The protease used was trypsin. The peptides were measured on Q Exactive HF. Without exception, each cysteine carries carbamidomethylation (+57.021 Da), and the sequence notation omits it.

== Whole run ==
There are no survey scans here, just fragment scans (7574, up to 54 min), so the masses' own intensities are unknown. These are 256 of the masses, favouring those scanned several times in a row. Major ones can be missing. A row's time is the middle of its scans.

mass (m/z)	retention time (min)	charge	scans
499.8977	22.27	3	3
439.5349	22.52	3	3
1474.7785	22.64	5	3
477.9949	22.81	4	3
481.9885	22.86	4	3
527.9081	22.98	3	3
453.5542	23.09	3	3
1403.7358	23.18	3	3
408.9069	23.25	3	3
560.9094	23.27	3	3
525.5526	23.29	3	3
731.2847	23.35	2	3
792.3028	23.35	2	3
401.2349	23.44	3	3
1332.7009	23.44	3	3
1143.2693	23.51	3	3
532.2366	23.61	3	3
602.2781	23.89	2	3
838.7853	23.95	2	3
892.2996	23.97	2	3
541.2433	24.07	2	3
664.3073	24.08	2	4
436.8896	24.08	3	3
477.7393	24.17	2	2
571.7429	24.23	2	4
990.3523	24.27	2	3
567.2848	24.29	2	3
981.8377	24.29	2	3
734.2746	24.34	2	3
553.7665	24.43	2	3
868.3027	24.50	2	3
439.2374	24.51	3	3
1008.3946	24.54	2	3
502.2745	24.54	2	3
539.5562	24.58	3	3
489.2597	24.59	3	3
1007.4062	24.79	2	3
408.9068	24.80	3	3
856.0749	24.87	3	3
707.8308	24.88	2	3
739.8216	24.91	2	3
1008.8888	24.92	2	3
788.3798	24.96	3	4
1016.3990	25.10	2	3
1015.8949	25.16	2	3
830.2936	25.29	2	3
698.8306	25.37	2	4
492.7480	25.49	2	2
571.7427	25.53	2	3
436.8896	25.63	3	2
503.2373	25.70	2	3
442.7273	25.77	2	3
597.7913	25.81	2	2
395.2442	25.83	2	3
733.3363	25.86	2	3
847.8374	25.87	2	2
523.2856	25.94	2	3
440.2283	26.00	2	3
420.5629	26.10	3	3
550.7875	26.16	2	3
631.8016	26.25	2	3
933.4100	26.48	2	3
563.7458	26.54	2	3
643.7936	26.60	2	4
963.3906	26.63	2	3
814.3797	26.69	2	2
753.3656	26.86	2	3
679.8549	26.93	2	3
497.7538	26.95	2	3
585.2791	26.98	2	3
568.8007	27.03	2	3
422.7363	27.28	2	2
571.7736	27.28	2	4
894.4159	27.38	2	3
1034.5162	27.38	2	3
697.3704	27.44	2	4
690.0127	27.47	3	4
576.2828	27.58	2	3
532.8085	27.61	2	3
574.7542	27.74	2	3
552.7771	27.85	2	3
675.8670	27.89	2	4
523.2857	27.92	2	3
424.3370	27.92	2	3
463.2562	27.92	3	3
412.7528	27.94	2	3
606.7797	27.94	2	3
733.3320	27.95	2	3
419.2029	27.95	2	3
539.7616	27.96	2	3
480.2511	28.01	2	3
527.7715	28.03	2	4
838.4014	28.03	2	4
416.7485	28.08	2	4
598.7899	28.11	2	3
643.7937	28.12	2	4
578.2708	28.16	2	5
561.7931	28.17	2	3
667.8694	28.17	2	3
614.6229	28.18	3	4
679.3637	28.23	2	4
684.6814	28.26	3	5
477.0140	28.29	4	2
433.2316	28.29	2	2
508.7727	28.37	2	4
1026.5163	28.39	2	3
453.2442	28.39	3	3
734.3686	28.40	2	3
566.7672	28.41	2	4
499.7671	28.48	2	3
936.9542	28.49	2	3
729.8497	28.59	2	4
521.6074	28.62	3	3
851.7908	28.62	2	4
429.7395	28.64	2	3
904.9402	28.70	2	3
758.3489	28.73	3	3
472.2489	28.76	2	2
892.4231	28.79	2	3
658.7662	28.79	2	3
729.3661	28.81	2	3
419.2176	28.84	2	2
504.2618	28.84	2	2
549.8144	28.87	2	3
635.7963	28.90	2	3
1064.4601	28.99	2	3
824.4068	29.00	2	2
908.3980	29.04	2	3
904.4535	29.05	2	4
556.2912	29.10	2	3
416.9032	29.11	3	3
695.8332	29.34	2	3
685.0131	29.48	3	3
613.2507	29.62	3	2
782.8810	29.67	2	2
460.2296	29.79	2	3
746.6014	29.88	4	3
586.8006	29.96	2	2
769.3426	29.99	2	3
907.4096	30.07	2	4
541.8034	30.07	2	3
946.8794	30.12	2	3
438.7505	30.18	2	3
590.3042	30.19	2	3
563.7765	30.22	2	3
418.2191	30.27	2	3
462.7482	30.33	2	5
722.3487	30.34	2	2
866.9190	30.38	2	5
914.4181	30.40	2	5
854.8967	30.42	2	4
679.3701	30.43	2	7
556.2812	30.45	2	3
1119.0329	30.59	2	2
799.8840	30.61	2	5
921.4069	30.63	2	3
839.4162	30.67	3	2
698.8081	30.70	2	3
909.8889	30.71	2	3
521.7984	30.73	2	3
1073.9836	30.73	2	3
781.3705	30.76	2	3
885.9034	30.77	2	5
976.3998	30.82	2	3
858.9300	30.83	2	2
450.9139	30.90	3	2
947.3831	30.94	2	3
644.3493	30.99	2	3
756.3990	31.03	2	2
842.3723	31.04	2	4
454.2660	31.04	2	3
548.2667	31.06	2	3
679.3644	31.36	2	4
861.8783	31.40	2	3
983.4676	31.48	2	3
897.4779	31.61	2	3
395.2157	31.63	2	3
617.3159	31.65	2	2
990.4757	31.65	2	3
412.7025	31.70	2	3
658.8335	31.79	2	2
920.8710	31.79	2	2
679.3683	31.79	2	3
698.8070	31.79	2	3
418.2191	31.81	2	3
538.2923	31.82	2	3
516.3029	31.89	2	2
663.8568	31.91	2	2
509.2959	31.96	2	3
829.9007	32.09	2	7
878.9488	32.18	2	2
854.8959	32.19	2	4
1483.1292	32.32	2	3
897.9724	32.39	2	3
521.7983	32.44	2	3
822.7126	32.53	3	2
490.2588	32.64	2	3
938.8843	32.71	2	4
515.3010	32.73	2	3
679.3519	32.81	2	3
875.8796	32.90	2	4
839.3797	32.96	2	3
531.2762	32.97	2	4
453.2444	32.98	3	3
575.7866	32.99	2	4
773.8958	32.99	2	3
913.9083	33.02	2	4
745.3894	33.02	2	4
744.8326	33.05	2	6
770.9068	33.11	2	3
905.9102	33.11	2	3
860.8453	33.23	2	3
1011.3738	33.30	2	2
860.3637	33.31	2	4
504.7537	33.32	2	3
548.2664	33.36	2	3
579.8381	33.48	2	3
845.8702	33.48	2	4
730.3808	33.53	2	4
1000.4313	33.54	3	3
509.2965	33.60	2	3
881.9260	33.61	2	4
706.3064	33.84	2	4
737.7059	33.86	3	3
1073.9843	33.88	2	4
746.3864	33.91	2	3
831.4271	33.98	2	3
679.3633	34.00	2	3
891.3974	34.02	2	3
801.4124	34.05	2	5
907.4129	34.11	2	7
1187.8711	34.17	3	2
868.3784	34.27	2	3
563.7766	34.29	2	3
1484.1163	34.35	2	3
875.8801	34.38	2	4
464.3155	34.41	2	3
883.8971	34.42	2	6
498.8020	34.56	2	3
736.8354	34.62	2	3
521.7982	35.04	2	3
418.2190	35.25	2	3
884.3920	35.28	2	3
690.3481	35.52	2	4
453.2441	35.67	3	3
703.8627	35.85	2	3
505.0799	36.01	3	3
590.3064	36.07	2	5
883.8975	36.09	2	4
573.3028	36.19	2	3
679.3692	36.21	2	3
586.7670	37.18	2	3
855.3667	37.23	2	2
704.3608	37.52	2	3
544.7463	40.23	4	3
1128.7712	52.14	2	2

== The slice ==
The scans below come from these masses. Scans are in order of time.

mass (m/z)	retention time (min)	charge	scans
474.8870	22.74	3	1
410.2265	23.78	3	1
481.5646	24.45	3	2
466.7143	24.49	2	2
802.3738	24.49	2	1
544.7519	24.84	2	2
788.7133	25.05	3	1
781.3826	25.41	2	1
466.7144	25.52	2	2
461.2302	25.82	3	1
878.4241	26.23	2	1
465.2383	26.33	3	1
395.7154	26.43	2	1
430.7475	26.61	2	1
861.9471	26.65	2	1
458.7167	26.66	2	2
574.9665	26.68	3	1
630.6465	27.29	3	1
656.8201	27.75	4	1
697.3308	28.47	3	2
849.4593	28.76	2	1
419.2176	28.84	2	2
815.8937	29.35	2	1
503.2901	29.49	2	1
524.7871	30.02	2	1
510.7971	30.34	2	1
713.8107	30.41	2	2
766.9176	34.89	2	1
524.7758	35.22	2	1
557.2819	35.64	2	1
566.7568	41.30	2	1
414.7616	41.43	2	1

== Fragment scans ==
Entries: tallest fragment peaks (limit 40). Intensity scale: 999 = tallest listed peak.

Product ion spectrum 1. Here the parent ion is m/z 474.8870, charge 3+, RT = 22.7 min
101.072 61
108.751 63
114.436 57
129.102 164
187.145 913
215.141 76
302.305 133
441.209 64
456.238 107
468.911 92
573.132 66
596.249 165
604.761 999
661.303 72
Proposed sequence: TICMDAVQNWGK
Conf.: possible
Could also be: n/a
Peak annotations: 604.761 [y10^2], 661.303 [y11^2], 441.209 [y11^3], 215.141 [b2], 129.102 [y1-18], 596.249 [y10-17^2], 187.145 [a2], 101.072 [imm. Q]

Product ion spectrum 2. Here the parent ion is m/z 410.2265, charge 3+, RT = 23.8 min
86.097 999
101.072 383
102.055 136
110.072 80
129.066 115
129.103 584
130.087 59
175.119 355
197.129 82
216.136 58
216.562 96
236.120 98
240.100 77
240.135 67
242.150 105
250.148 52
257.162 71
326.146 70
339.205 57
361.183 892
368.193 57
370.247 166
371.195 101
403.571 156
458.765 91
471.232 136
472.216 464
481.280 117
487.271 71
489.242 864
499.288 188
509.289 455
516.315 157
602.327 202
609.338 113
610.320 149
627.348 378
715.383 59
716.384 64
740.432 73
Proposed sequence: KQLEQLQGER
Conf.: confident
Could also be: n/a
Peak annotations: 175.119 [y1], 361.183 [y3], 489.242 [y4], 602.327 [y5], 257.162 [b2], 370.247 [b3], 499.288 [b4], 250.148 [b4^2], 627.348 [b5], 740.432 [b6], 471.232 [y4-18], 472.216 [y4-17], 236.120 [y4-18^2], 240.135 [b2-17], 481.280 [b4-18], 609.338 [b5-18], 610.320 [b5-17], 242.150 [int. QL], 371.195 [int. QLE], 86.097 [imm. L/I], 101.072 [imm. Q], 102.055 [imm. E]

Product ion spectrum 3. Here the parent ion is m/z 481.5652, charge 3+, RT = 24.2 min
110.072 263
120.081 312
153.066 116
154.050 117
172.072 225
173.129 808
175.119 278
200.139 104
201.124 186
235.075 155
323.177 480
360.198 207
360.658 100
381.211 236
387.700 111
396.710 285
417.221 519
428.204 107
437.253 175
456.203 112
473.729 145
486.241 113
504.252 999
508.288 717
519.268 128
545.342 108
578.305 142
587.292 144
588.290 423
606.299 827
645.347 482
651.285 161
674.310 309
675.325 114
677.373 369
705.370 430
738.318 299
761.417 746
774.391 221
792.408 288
Proposed sequence: RGAFSSVSM(ox)SGGAGR
Conf.: confident
Could also be: n/a
Peak annotations: 175.119 [y1], 360.198 [y4], 417.221 [y5], 504.252 [y6], 651.285 [y7], 738.318 [y8], 519.268 [b5], 606.299 [b6], 705.370 [b7], 792.408 [b8], 396.710 [b8^2], 486.241 [y6-18], 587.292 [y7-64], 360.658 [y8-18^2], 588.290 [b6-18], 774.391 [b8-18], 387.700 [b8-18^2], 578.305 [a6], 677.373 [a7], 235.075 [int. SM(ox)], 120.081 [imm. F]
Likely also present: GNFHAVYR, charge 2, m/z 482.24; its peaks: 172.072 [b2], 437.253 [y3], 456.203 [b4], 508.288 [y4], 645.347 [y5]

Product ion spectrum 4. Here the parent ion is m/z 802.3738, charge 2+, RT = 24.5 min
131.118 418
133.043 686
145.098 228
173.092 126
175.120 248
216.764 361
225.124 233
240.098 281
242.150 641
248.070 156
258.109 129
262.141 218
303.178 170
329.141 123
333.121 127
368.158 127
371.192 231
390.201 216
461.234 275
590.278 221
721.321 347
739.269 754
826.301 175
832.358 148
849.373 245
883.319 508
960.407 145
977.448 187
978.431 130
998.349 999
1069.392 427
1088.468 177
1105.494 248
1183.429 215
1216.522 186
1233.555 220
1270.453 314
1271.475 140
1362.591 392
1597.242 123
Proposed sequence: LQEQQQQMEAQDK
Conf.: confident
Could also be: n/a
Peak annotations: 262.141 [y2], 390.201 [y3], 461.234 [y4], 590.278 [y5], 721.321 [y6], 849.373 [y7], 977.448 [y8], 1105.494 [y9], 1233.555 [y10], 1362.591 [y11], 242.150 [b2], 371.192 [b3], 832.358 [y7-17], 960.407 [y8-17], 1088.468 [y9-17], 1216.522 [y10-17], 225.124 [b2-17]

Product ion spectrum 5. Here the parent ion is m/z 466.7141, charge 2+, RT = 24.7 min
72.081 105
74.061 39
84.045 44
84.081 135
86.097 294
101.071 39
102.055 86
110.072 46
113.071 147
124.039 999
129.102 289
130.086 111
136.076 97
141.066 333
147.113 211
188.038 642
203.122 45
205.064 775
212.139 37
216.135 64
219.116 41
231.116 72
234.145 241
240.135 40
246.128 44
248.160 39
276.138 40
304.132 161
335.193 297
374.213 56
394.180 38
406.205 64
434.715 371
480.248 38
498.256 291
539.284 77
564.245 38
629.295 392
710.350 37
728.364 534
Proposed sequence: GM(ox)VMYTSK
Conf.: confident
Could also be: n/a
Peak annotations: 147.113 [y1], 234.145 [y2], 335.193 [y3], 498.256 [y4], 629.295 [y5], 728.364 [y6], 205.064 [b2], 304.132 [b3], 129.102 [y1-18], 130.086 [y1-17], 216.135 [y2-18], 480.248 [y4-18], 710.350 [y6-18], 141.066 [b2-64], 240.135 [b3-64], 276.138 [a3], 434.715 [p-64^2], 203.122 [int. VM-28], 231.116 [int. VM], 394.180 [int. VMY], 72.081 [imm. V], 74.061 [imm. T], 84.081 [imm. K-17], 136.076 [imm. Y]

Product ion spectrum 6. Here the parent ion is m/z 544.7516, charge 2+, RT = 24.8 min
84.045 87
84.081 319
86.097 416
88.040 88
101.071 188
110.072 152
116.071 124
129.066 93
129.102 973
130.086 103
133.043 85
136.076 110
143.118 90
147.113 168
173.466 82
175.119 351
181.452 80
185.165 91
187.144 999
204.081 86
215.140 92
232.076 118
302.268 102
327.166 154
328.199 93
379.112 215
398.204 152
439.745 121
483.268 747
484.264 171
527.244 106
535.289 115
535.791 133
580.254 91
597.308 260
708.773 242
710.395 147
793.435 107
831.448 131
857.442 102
Proposed sequence: CAM(ox)LNPPNR
Conf.: confident
Could also be: n/a
Peak annotations: 175.119 [y1], 483.268 [y4], 597.308 [y5], 710.395 [y6], 232.076 [b2], 379.112 [b3], 793.435 [y7-64], 133.043 [a1], 204.081 [a2], 86.097 [imm. L/I]

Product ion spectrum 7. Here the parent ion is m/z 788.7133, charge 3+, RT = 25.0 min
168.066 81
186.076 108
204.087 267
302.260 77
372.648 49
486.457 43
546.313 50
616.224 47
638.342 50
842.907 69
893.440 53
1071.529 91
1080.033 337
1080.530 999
Proposed sequence: QCSILHGPTFAACRSQVDSTK selected as M+1
Conf.: possible
Could also be: n/a
Peak annotations: 1080.530 [y9], 893.440 [b8]

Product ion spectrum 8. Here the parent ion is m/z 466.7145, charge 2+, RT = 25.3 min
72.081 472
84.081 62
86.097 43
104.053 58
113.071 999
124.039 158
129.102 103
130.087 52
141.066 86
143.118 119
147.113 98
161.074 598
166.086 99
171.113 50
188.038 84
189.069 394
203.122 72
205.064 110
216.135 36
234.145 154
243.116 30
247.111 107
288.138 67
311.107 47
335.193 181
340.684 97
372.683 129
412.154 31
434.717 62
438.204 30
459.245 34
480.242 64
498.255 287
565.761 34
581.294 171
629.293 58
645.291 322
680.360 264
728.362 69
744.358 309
Same precursor as scan 5. A modification may sit on another residue here, which would move the fragments between the two sites. The peaks in common include that scan's y1, y2, y3 and y4.
Proposed sequence: GMVM(ox)YTSK
Conf.: confident
Could also be: n/a
Peak annotations: 147.113 [y1], 234.145 [y2], 335.193 [y3], 498.255 [y4], 645.291 [y5], 744.358 [y6], 372.683 [y6^2], 438.204 [y7^2], 189.069 [b2], 288.138 [b3], 129.102 [y1-18], 130.087 [y1-17], 216.135 [y2-18], 480.242 [y4-18], 581.294 [y5-64], 680.360 [y6-64], 340.684 [y6-64^2], 161.074 [a2], 434.717 [p-64^2], 247.111 [int. VM(ox)], 311.107 [int. M(ox)Y], 412.154 [int. M(ox)YT], 72.081 [imm. V], 84.081 [imm. K-17], 104.053 [imm. M]

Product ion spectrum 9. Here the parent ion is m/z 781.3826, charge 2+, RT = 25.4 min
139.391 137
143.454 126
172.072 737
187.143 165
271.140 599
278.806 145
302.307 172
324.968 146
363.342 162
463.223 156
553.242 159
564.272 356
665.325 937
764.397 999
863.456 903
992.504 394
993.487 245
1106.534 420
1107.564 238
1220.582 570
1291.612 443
Proposed sequence: GNVANNEVVTTGSGSR
Conf.: confident
Could also be: n/a
Peak annotations: 463.223 [y5], 564.272 [y6], 665.325 [y7], 764.397 [y8], 863.456 [y9], 992.504 [y10], 1106.534 [y11], 1220.582 [y12], 1291.612 [y13], 172.072 [b2], 271.140 [b3], 553.242 [b6-17]

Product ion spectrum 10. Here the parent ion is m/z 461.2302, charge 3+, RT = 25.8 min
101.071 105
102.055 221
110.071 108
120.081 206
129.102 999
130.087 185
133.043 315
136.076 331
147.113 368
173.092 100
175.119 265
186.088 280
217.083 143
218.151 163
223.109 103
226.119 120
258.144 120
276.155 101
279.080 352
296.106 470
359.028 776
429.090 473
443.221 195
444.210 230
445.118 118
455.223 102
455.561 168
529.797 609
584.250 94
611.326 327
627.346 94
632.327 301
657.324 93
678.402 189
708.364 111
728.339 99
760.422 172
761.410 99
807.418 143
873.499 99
Proposed sequence: CYGQIKELNEK
Conf.: confident
Could also be: n/a
Peak annotations: 147.113 [y1], 276.155 [y2], 632.327 [y5], 760.422 [y6], 873.499 [y7], 529.797 [y9^2], 611.326 [y10^2], 129.102 [y1-18], 130.087 [y1-17], 258.144 [y2-18], 133.043 [a1], 296.106 [a2], 455.561 [p-17^3], 101.071 [imm. Q], 102.055 [imm. E], 136.076 [imm. Y]

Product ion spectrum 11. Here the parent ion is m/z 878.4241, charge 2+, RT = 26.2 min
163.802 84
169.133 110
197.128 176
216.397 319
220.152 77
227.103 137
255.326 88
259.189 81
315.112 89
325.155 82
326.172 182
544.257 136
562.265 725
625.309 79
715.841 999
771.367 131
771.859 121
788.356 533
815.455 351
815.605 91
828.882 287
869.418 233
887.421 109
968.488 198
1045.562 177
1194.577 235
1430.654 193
Proposed sequence: VPEPGCTKVPEPGCTK
Conf.: probable
Could also be: n/a
Peak annotations: 562.265 [y5], 788.356 [y7], 887.421 [y8], 1430.654 [y13], 715.841 [y13^2], 828.882 [y15^2], 197.128 [b2], 326.172 [b3], 869.418 [b8], 968.488 [b9], 1194.577 [b11], 544.257 [y5-18], 771.367 [y14-18^2], 771.859 [y14-17^2], 169.133 [a2], 227.103 [int. PE], 315.112 [int. PGC]

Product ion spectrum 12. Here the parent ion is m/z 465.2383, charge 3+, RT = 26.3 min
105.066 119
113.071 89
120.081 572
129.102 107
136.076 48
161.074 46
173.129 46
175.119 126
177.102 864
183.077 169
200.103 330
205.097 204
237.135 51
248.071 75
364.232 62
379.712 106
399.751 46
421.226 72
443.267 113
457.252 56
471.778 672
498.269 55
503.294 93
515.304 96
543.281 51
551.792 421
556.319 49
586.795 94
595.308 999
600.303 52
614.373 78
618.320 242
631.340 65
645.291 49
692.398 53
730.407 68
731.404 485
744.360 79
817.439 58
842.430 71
Proposed sequence: none found

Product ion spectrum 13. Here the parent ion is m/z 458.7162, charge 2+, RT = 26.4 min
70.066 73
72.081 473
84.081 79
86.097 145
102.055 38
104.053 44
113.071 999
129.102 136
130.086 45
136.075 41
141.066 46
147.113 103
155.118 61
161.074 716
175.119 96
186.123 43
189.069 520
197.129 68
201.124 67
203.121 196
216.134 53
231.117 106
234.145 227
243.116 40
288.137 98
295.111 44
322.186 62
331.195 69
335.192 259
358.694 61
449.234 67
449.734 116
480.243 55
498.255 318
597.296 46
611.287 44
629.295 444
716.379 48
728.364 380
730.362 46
Compared with scan 5, this peptide measures about 16.00 Da lighter. Shared peaks include scan 5's y1, y2, y3, y4, y5 and y6. Moved by the same mass: scan 5's b2 to 189.069, b3 to 288.137.
Proposed sequence: GMVMYTSK
Conf.: confident
Could also be: n/a
Peak annotations: 147.113 [y1], 234.145 [y2], 335.192 [y3], 498.255 [y4], 629.295 [y5], 728.364 [y6], 189.069 [b2], 288.137 [b3], 129.102 [y1-18], 130.086 [y1-17], 216.134 [y2-18], 480.243 [y4-18], 611.287 [y5-18], 161.074 [a2], 203.121 [int. MV-28], 231.117 [int. MV], 295.111 [int. MY], 72.081 [imm. V], 84.081 [imm. K-17], 104.053 [imm. M], 136.075 [imm. Y]

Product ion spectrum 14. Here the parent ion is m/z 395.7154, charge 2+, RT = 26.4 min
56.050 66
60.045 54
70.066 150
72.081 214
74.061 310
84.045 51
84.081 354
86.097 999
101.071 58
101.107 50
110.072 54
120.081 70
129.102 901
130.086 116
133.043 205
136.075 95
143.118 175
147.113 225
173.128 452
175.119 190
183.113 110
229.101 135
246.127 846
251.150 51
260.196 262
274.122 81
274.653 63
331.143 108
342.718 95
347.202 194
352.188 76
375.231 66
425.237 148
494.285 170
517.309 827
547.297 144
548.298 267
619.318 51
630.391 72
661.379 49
Proposed sequence: CLGLATR
Conf.: probable
Could also be: n/a
Peak annotations: 175.119 [y1], 347.202 [y3], 517.309 [y5], 630.391 [y6], 274.122 [b2], 331.143 [b3], 133.043 [a1], 246.127 [a2], 74.061 [imm. T], 86.097 [imm. L/I]

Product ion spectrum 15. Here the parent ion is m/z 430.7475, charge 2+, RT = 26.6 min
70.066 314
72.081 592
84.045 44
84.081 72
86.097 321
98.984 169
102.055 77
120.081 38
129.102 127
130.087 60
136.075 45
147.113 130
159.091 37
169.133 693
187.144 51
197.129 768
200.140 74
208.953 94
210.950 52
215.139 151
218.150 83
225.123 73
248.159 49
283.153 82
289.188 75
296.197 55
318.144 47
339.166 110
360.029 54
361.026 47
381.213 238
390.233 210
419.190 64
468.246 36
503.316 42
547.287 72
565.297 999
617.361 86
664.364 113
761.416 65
Proposed sequence: VPVPGYTK
Conf.: confident
Could also be: n/a
Peak annotations: 147.113 [y1], 248.159 [y2], 468.246 [y4], 565.297 [y5], 283.153 [y5^2], 664.364 [y6], 761.416 [y7], 381.213 [y7^2], 197.129 [b2], 296.197 [b3], 129.102 [y1-18], 130.087 [y1-17], 547.287 [y5-18], 169.133 [a2], 318.144 [int. PGY], 419.190 [int. PGYT], 70.066 [imm. P], 72.081 [imm. V], 84.081 [imm. K-17], 136.075 [imm. Y]

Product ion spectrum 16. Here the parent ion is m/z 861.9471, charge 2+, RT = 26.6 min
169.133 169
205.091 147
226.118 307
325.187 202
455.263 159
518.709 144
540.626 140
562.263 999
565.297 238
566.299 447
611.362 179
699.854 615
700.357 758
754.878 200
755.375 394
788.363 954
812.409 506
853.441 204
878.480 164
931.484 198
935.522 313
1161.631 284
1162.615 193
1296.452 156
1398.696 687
Proposed sequence: VPQPGNTKIPEPGCTK
Conf.: probable
Could also be: n/a
Peak annotations: 562.263 [y5], 788.363 [y7], 1398.696 [y13], 699.854 [y13^2], 812.409 [y15^2], 325.187 [b3], 935.522 [b9], 1161.631 [b11], 754.878 [y14-18^2], 755.375 [y14-17^2], 169.133 [a2], 853.441 [p-17^2], 226.118 [int. PQ], 700.357 [y13^2 13C]

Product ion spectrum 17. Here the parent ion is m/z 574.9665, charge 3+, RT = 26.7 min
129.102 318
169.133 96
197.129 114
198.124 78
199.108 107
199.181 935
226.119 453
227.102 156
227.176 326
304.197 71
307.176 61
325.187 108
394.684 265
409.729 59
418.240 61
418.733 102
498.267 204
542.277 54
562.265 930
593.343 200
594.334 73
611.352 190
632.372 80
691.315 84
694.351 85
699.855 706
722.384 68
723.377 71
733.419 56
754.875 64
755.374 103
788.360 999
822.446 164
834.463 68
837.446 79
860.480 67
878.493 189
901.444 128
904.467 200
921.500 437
Same neutral mass as scan 16, at another charge and at about the same time. Shared peaks include scan 16's b3, y5, y7 and y13^2.
Proposed sequence: VPQPGNTKIPEPGCTK
Conf.: probable
Could also be: n/a
Peak annotations: 562.265 [y5], 788.360 [y7], 394.684 [y7^2], 901.444 [y8], 699.855 [y13^2], 197.129 [b2], 325.187 [b3], 694.351 [b7], 822.446 [b8], 129.102 [y1-18], 754.875 [y14-18^2], 755.374 [y14-17^2], 307.176 [b3-18], 169.133 [a2], 198.124 [int. PQ-28], 199.108 [int. PE-28], 226.119 [int. PQ], 227.102 [int. PE], 498.267 [int. PGNTK], 611.352 [int. PGNTKI]

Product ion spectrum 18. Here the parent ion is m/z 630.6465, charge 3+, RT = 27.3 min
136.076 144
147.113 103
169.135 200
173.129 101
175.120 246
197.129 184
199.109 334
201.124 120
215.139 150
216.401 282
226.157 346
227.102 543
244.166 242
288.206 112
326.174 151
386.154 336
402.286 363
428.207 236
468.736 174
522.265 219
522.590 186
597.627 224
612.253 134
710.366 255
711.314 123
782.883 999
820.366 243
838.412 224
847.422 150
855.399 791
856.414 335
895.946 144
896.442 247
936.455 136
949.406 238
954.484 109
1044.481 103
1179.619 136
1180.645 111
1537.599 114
Proposed sequence: VPEPCQPKVPEPCQPK
Conf.: confident
Could also be: n/a
Peak annotations: 147.113 [y1], 244.166 [y2], 855.399 [y7], 428.207 [y7^2], 954.484 [y8], 1179.619 [y10], 782.883 [y13^2], 847.422 [y14^2], 895.946 [y15^2], 597.627 [y15^3], 197.129 [b2], 326.174 [b3], 711.314 [b6], 936.455 [b8], 468.736 [b8^2], 226.157 [y2-18], 838.412 [y14-18^2], 169.135 [a2], 199.109 [int. PE-28], 227.102 [int. PE], 710.366 [int. PCQPKV], 896.442 [y15^2 13C]

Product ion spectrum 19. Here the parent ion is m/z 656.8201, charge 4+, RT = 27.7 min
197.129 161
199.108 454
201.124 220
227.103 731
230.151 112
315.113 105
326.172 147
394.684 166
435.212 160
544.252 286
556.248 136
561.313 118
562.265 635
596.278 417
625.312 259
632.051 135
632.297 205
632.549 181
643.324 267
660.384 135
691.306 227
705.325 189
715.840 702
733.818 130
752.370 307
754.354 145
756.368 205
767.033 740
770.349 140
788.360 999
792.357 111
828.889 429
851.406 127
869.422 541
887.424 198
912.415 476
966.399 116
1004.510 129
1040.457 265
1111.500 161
Relative to scan 11, this peptide measures about 868.42 Da heavier. Recurring here: that scan's b2, b3, b8, y5, y7, y8, y13^2 and y15^2.
Proposed sequence: VPEPGCTKVPEPGCTKVPEPGCTK
Conf.: probable
Could also be: n/a
Peak annotations: 562.265 [y5], 691.306 [y6], 788.360 [y7], 394.684 [y7^2], 887.424 [y8], 715.840 [y13^2], 828.889 [y15^2], 767.033 [y21^3], 632.051 [y23^4], 197.129 [b2], 326.172 [b3], 869.422 [b8], 435.212 [b8^2], 230.151 [y2-18], 544.252 [y5-18], 770.349 [y7-18], 851.406 [b8-18], 199.108 [int. PE-28], 227.103 [int. PE], 315.113 [int. PGC], 643.324 [int. PGCTKV], 632.297 [y23^4 13C], 632.549 [y23^4 13C2]

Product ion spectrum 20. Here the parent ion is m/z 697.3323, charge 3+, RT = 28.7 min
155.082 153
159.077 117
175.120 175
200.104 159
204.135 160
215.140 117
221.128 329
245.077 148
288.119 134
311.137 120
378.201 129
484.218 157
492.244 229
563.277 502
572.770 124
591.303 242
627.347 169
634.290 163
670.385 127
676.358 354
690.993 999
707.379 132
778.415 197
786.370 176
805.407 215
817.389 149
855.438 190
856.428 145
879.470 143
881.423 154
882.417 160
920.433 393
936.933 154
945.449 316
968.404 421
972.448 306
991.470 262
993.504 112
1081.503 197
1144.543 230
Proposed sequence: not identified

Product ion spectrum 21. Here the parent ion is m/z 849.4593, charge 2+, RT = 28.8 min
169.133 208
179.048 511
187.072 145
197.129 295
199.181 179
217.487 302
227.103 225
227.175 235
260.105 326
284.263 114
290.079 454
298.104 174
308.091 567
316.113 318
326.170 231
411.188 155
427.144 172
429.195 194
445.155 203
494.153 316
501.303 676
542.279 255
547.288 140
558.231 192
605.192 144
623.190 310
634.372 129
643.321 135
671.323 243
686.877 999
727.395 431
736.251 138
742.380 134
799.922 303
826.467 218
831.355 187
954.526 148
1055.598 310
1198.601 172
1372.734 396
Proposed sequence: VPEPGYTKVPEPGSIK
Conf.: probable
Could also be: n/a
Peak annotations: 501.303 [y5], 727.395 [y7], 826.467 [y8], 1055.598 [y10], 1372.734 [y13], 686.877 [y13^2], 799.922 [y15^2], 197.129 [b2], 326.170 [b3], 742.380 [y14-18^2], 169.133 [a2], 547.288 [int. PGYTK]

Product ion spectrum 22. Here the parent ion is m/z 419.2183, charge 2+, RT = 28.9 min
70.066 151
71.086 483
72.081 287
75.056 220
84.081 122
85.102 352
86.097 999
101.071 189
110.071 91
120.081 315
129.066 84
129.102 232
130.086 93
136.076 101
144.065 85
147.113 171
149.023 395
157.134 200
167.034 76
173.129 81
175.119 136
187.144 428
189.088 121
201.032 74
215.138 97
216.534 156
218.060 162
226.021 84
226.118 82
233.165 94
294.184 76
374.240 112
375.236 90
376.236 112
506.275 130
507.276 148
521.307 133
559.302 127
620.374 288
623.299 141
Proposed sequence: GCVFGGLK
Conf.: confident
Could also be: n/a
Peak annotations: 147.113 [y1], 374.240 [y4], 521.307 [y5], 620.374 [y6], 218.060 [b2], 129.102 [y1-18], 130.086 [y1-17], 72.081 [imm. V], 84.081 [imm. K-17], 86.097 [imm. L/I], 120.081 [imm. F]

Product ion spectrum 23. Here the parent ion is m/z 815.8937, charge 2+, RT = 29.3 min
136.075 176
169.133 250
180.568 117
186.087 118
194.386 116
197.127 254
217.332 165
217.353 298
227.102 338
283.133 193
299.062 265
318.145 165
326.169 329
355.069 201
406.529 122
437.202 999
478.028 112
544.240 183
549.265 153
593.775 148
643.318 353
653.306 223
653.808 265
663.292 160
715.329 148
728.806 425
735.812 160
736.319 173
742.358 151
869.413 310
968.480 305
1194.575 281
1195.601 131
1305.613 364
Proposed sequence: VPEPGCTKVPEPGYT
Conf.: probable
Could also be: n/a
Peak annotations: 437.202 [y4], 663.292 [y6], 1305.613 [y12], 653.306 [y12^2], 197.127 [b2], 326.169 [b3], 869.413 [b8], 968.480 [b9], 1194.575 [b11], 169.133 [a2], 227.102 [int. PE], 318.145 [int. PGY], 544.240 [int. PEPGY], 643.318 [int. PGCTKV], 136.075 [imm. Y], 653.808 [y12^2 13C]

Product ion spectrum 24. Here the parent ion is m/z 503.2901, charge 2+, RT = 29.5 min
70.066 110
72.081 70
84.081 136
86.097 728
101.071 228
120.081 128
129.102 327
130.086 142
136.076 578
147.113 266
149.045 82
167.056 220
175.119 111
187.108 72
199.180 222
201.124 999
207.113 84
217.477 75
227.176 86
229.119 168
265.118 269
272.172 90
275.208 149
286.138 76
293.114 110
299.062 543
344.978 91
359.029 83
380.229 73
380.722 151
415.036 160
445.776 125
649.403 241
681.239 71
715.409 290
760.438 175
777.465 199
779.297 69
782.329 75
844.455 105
Proposed sequence: DLQNFLKK
Conf.: confident
Could also be: n/a
Peak annotations: 147.113 [y1], 275.208 [y2], 649.403 [y5], 777.465 [y6], 445.776 [y7^2], 229.119 [b2], 129.102 [y1-18], 130.086 [y1-17], 760.438 [y6-17], 380.722 [y6-17^2], 201.124 [a2], 84.081 [imm. K-17], 86.097 [imm. L/I], 101.071 [imm. Q], 120.081 [imm. F]

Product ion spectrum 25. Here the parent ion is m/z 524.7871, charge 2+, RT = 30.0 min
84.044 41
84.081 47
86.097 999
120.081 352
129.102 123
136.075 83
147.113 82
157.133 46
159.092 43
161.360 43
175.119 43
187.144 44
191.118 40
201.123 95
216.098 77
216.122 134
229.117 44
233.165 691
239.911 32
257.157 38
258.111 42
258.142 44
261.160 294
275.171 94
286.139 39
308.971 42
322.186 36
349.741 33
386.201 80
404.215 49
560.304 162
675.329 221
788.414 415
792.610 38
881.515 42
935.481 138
Proposed sequence: IFIDGVEQK
Conf.: confident
Could also be: n/a
Peak annotations: 147.113 [y1], 275.171 [y2], 404.215 [y3], 560.304 [y5], 675.329 [y6], 788.414 [y7], 935.481 [y8], 261.160 [b2], 129.102 [y1-18], 258.142 [y2-17], 386.201 [y3-18], 233.165 [a2], 201.123 [int. ID-28], 229.117 [int. ID], 286.139 [int. IDG], 84.044 [imm. E-18], 84.081 [imm. K-17], 86.097 [imm. L/I], 120.081 [imm. F]

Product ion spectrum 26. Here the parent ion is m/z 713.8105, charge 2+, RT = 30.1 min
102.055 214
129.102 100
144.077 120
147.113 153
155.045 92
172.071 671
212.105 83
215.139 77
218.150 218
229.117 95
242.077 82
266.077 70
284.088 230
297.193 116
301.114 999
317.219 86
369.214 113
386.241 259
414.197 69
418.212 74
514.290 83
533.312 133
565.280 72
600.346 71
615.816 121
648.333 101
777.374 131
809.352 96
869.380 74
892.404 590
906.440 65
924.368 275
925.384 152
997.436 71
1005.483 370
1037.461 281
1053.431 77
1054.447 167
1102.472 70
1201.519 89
Proposed sequence: unassigned

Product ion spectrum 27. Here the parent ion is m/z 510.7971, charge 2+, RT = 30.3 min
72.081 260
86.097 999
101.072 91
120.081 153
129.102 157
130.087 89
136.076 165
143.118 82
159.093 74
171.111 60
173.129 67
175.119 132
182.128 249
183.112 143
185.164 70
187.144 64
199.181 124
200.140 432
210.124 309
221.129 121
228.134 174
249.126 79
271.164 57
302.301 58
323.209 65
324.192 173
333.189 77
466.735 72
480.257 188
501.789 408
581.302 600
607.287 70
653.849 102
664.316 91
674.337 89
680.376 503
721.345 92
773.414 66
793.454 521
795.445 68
Proposed sequence: QVIVTFTGR
Conf.: confident
Could also be: n/a
Peak annotations: 175.119 [y1], 333.189 [y3], 480.257 [y4], 581.302 [y5], 680.376 [y6], 793.454 [y7], 228.134 [b2], 210.124 [b2-18], 323.209 [b3-18], 324.192 [b3-17], 101.072 [a1], 200.140 [a2], 501.789 [p-18^2], 221.129 [int. TF-28], 249.126 [int. TF], 72.081 [imm. V], 86.097 [imm. L/I], 120.081 [imm. F]

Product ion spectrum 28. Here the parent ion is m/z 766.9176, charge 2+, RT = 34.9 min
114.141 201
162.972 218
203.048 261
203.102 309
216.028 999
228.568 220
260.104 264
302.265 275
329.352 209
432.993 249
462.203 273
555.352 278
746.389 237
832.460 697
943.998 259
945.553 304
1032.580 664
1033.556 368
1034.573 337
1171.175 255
Proposed sequence: VCQLSLGGYPLAVR
Conf.: probable
Could also be: n/a
Peak annotations: 555.352 [y5], 832.460 [y8], 945.553 [y9], 1032.580 [y10], 260.104 [b2]

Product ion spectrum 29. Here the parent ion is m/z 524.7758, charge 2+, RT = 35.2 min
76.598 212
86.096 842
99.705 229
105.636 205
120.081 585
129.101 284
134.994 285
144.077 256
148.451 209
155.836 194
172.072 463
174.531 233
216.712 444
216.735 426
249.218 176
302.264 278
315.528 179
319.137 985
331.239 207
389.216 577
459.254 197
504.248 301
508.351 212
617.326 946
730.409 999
Proposed sequence: unknown

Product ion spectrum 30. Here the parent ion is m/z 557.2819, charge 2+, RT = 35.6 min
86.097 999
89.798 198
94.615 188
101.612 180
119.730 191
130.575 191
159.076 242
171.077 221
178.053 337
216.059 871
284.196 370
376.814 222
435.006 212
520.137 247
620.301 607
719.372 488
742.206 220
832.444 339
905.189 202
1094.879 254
Proposed sequence: no peptide assigned

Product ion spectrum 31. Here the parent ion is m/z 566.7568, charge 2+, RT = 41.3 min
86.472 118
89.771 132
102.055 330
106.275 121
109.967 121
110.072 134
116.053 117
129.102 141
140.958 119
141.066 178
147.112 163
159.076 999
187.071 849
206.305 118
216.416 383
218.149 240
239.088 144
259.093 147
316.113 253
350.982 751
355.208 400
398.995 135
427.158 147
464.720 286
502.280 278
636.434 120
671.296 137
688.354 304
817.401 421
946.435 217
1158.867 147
Proposed sequence: unidentified

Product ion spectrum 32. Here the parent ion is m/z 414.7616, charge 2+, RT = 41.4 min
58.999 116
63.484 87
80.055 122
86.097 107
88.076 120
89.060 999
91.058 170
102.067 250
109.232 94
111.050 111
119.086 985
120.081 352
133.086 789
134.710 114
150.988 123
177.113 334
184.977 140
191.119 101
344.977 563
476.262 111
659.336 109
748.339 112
Proposed sequence: no confident match

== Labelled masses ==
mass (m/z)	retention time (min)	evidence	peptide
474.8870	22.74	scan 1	TICMDAVQNWGK (uncertain)
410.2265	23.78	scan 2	KQLEQLQGER
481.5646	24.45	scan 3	RGAFSSVSM(ox)SGGAGR
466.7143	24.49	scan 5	GM(ox)VMYTSK
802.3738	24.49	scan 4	LQEQQQQMEAQDK
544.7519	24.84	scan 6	CAM(ox)LNPPNR
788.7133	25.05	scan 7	QCSILHGPTFAACRSQVDSTK selected as M+1 (only a guess)
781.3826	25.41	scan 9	GNVANNEVVTTGSGSR
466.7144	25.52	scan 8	GMVM(ox)YTSK
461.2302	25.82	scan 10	CYGQIKELNEK
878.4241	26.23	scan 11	VPEPGCTKVPEPGCTK
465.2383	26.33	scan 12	unknown
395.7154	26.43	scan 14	CLGLATR
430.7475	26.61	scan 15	VPVPGYTK
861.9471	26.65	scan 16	VPQPGNTKIPEPGCTK
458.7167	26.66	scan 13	GMVMYTSK
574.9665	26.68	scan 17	VPQPGNTKIPEPGCTK
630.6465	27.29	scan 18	VPEPCQPKVPEPCQPK
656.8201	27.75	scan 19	VPEPGCTKVPEPGCTKVPEPGCTK
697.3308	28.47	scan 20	unknown
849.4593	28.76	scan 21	VPEPGYTKVPEPGSIK
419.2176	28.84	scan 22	GCVFGGLK
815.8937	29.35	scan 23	VPEPGCTKVPEPGYT
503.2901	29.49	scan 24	DLQNFLKK
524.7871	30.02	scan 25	IFIDGVEQK
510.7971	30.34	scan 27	QVIVTFTGR
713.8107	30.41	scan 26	unknown
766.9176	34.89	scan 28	VCQLSLGGYPLAVR
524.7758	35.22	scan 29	unknown
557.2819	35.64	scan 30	unknown
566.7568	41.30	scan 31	unknown
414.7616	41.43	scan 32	unknown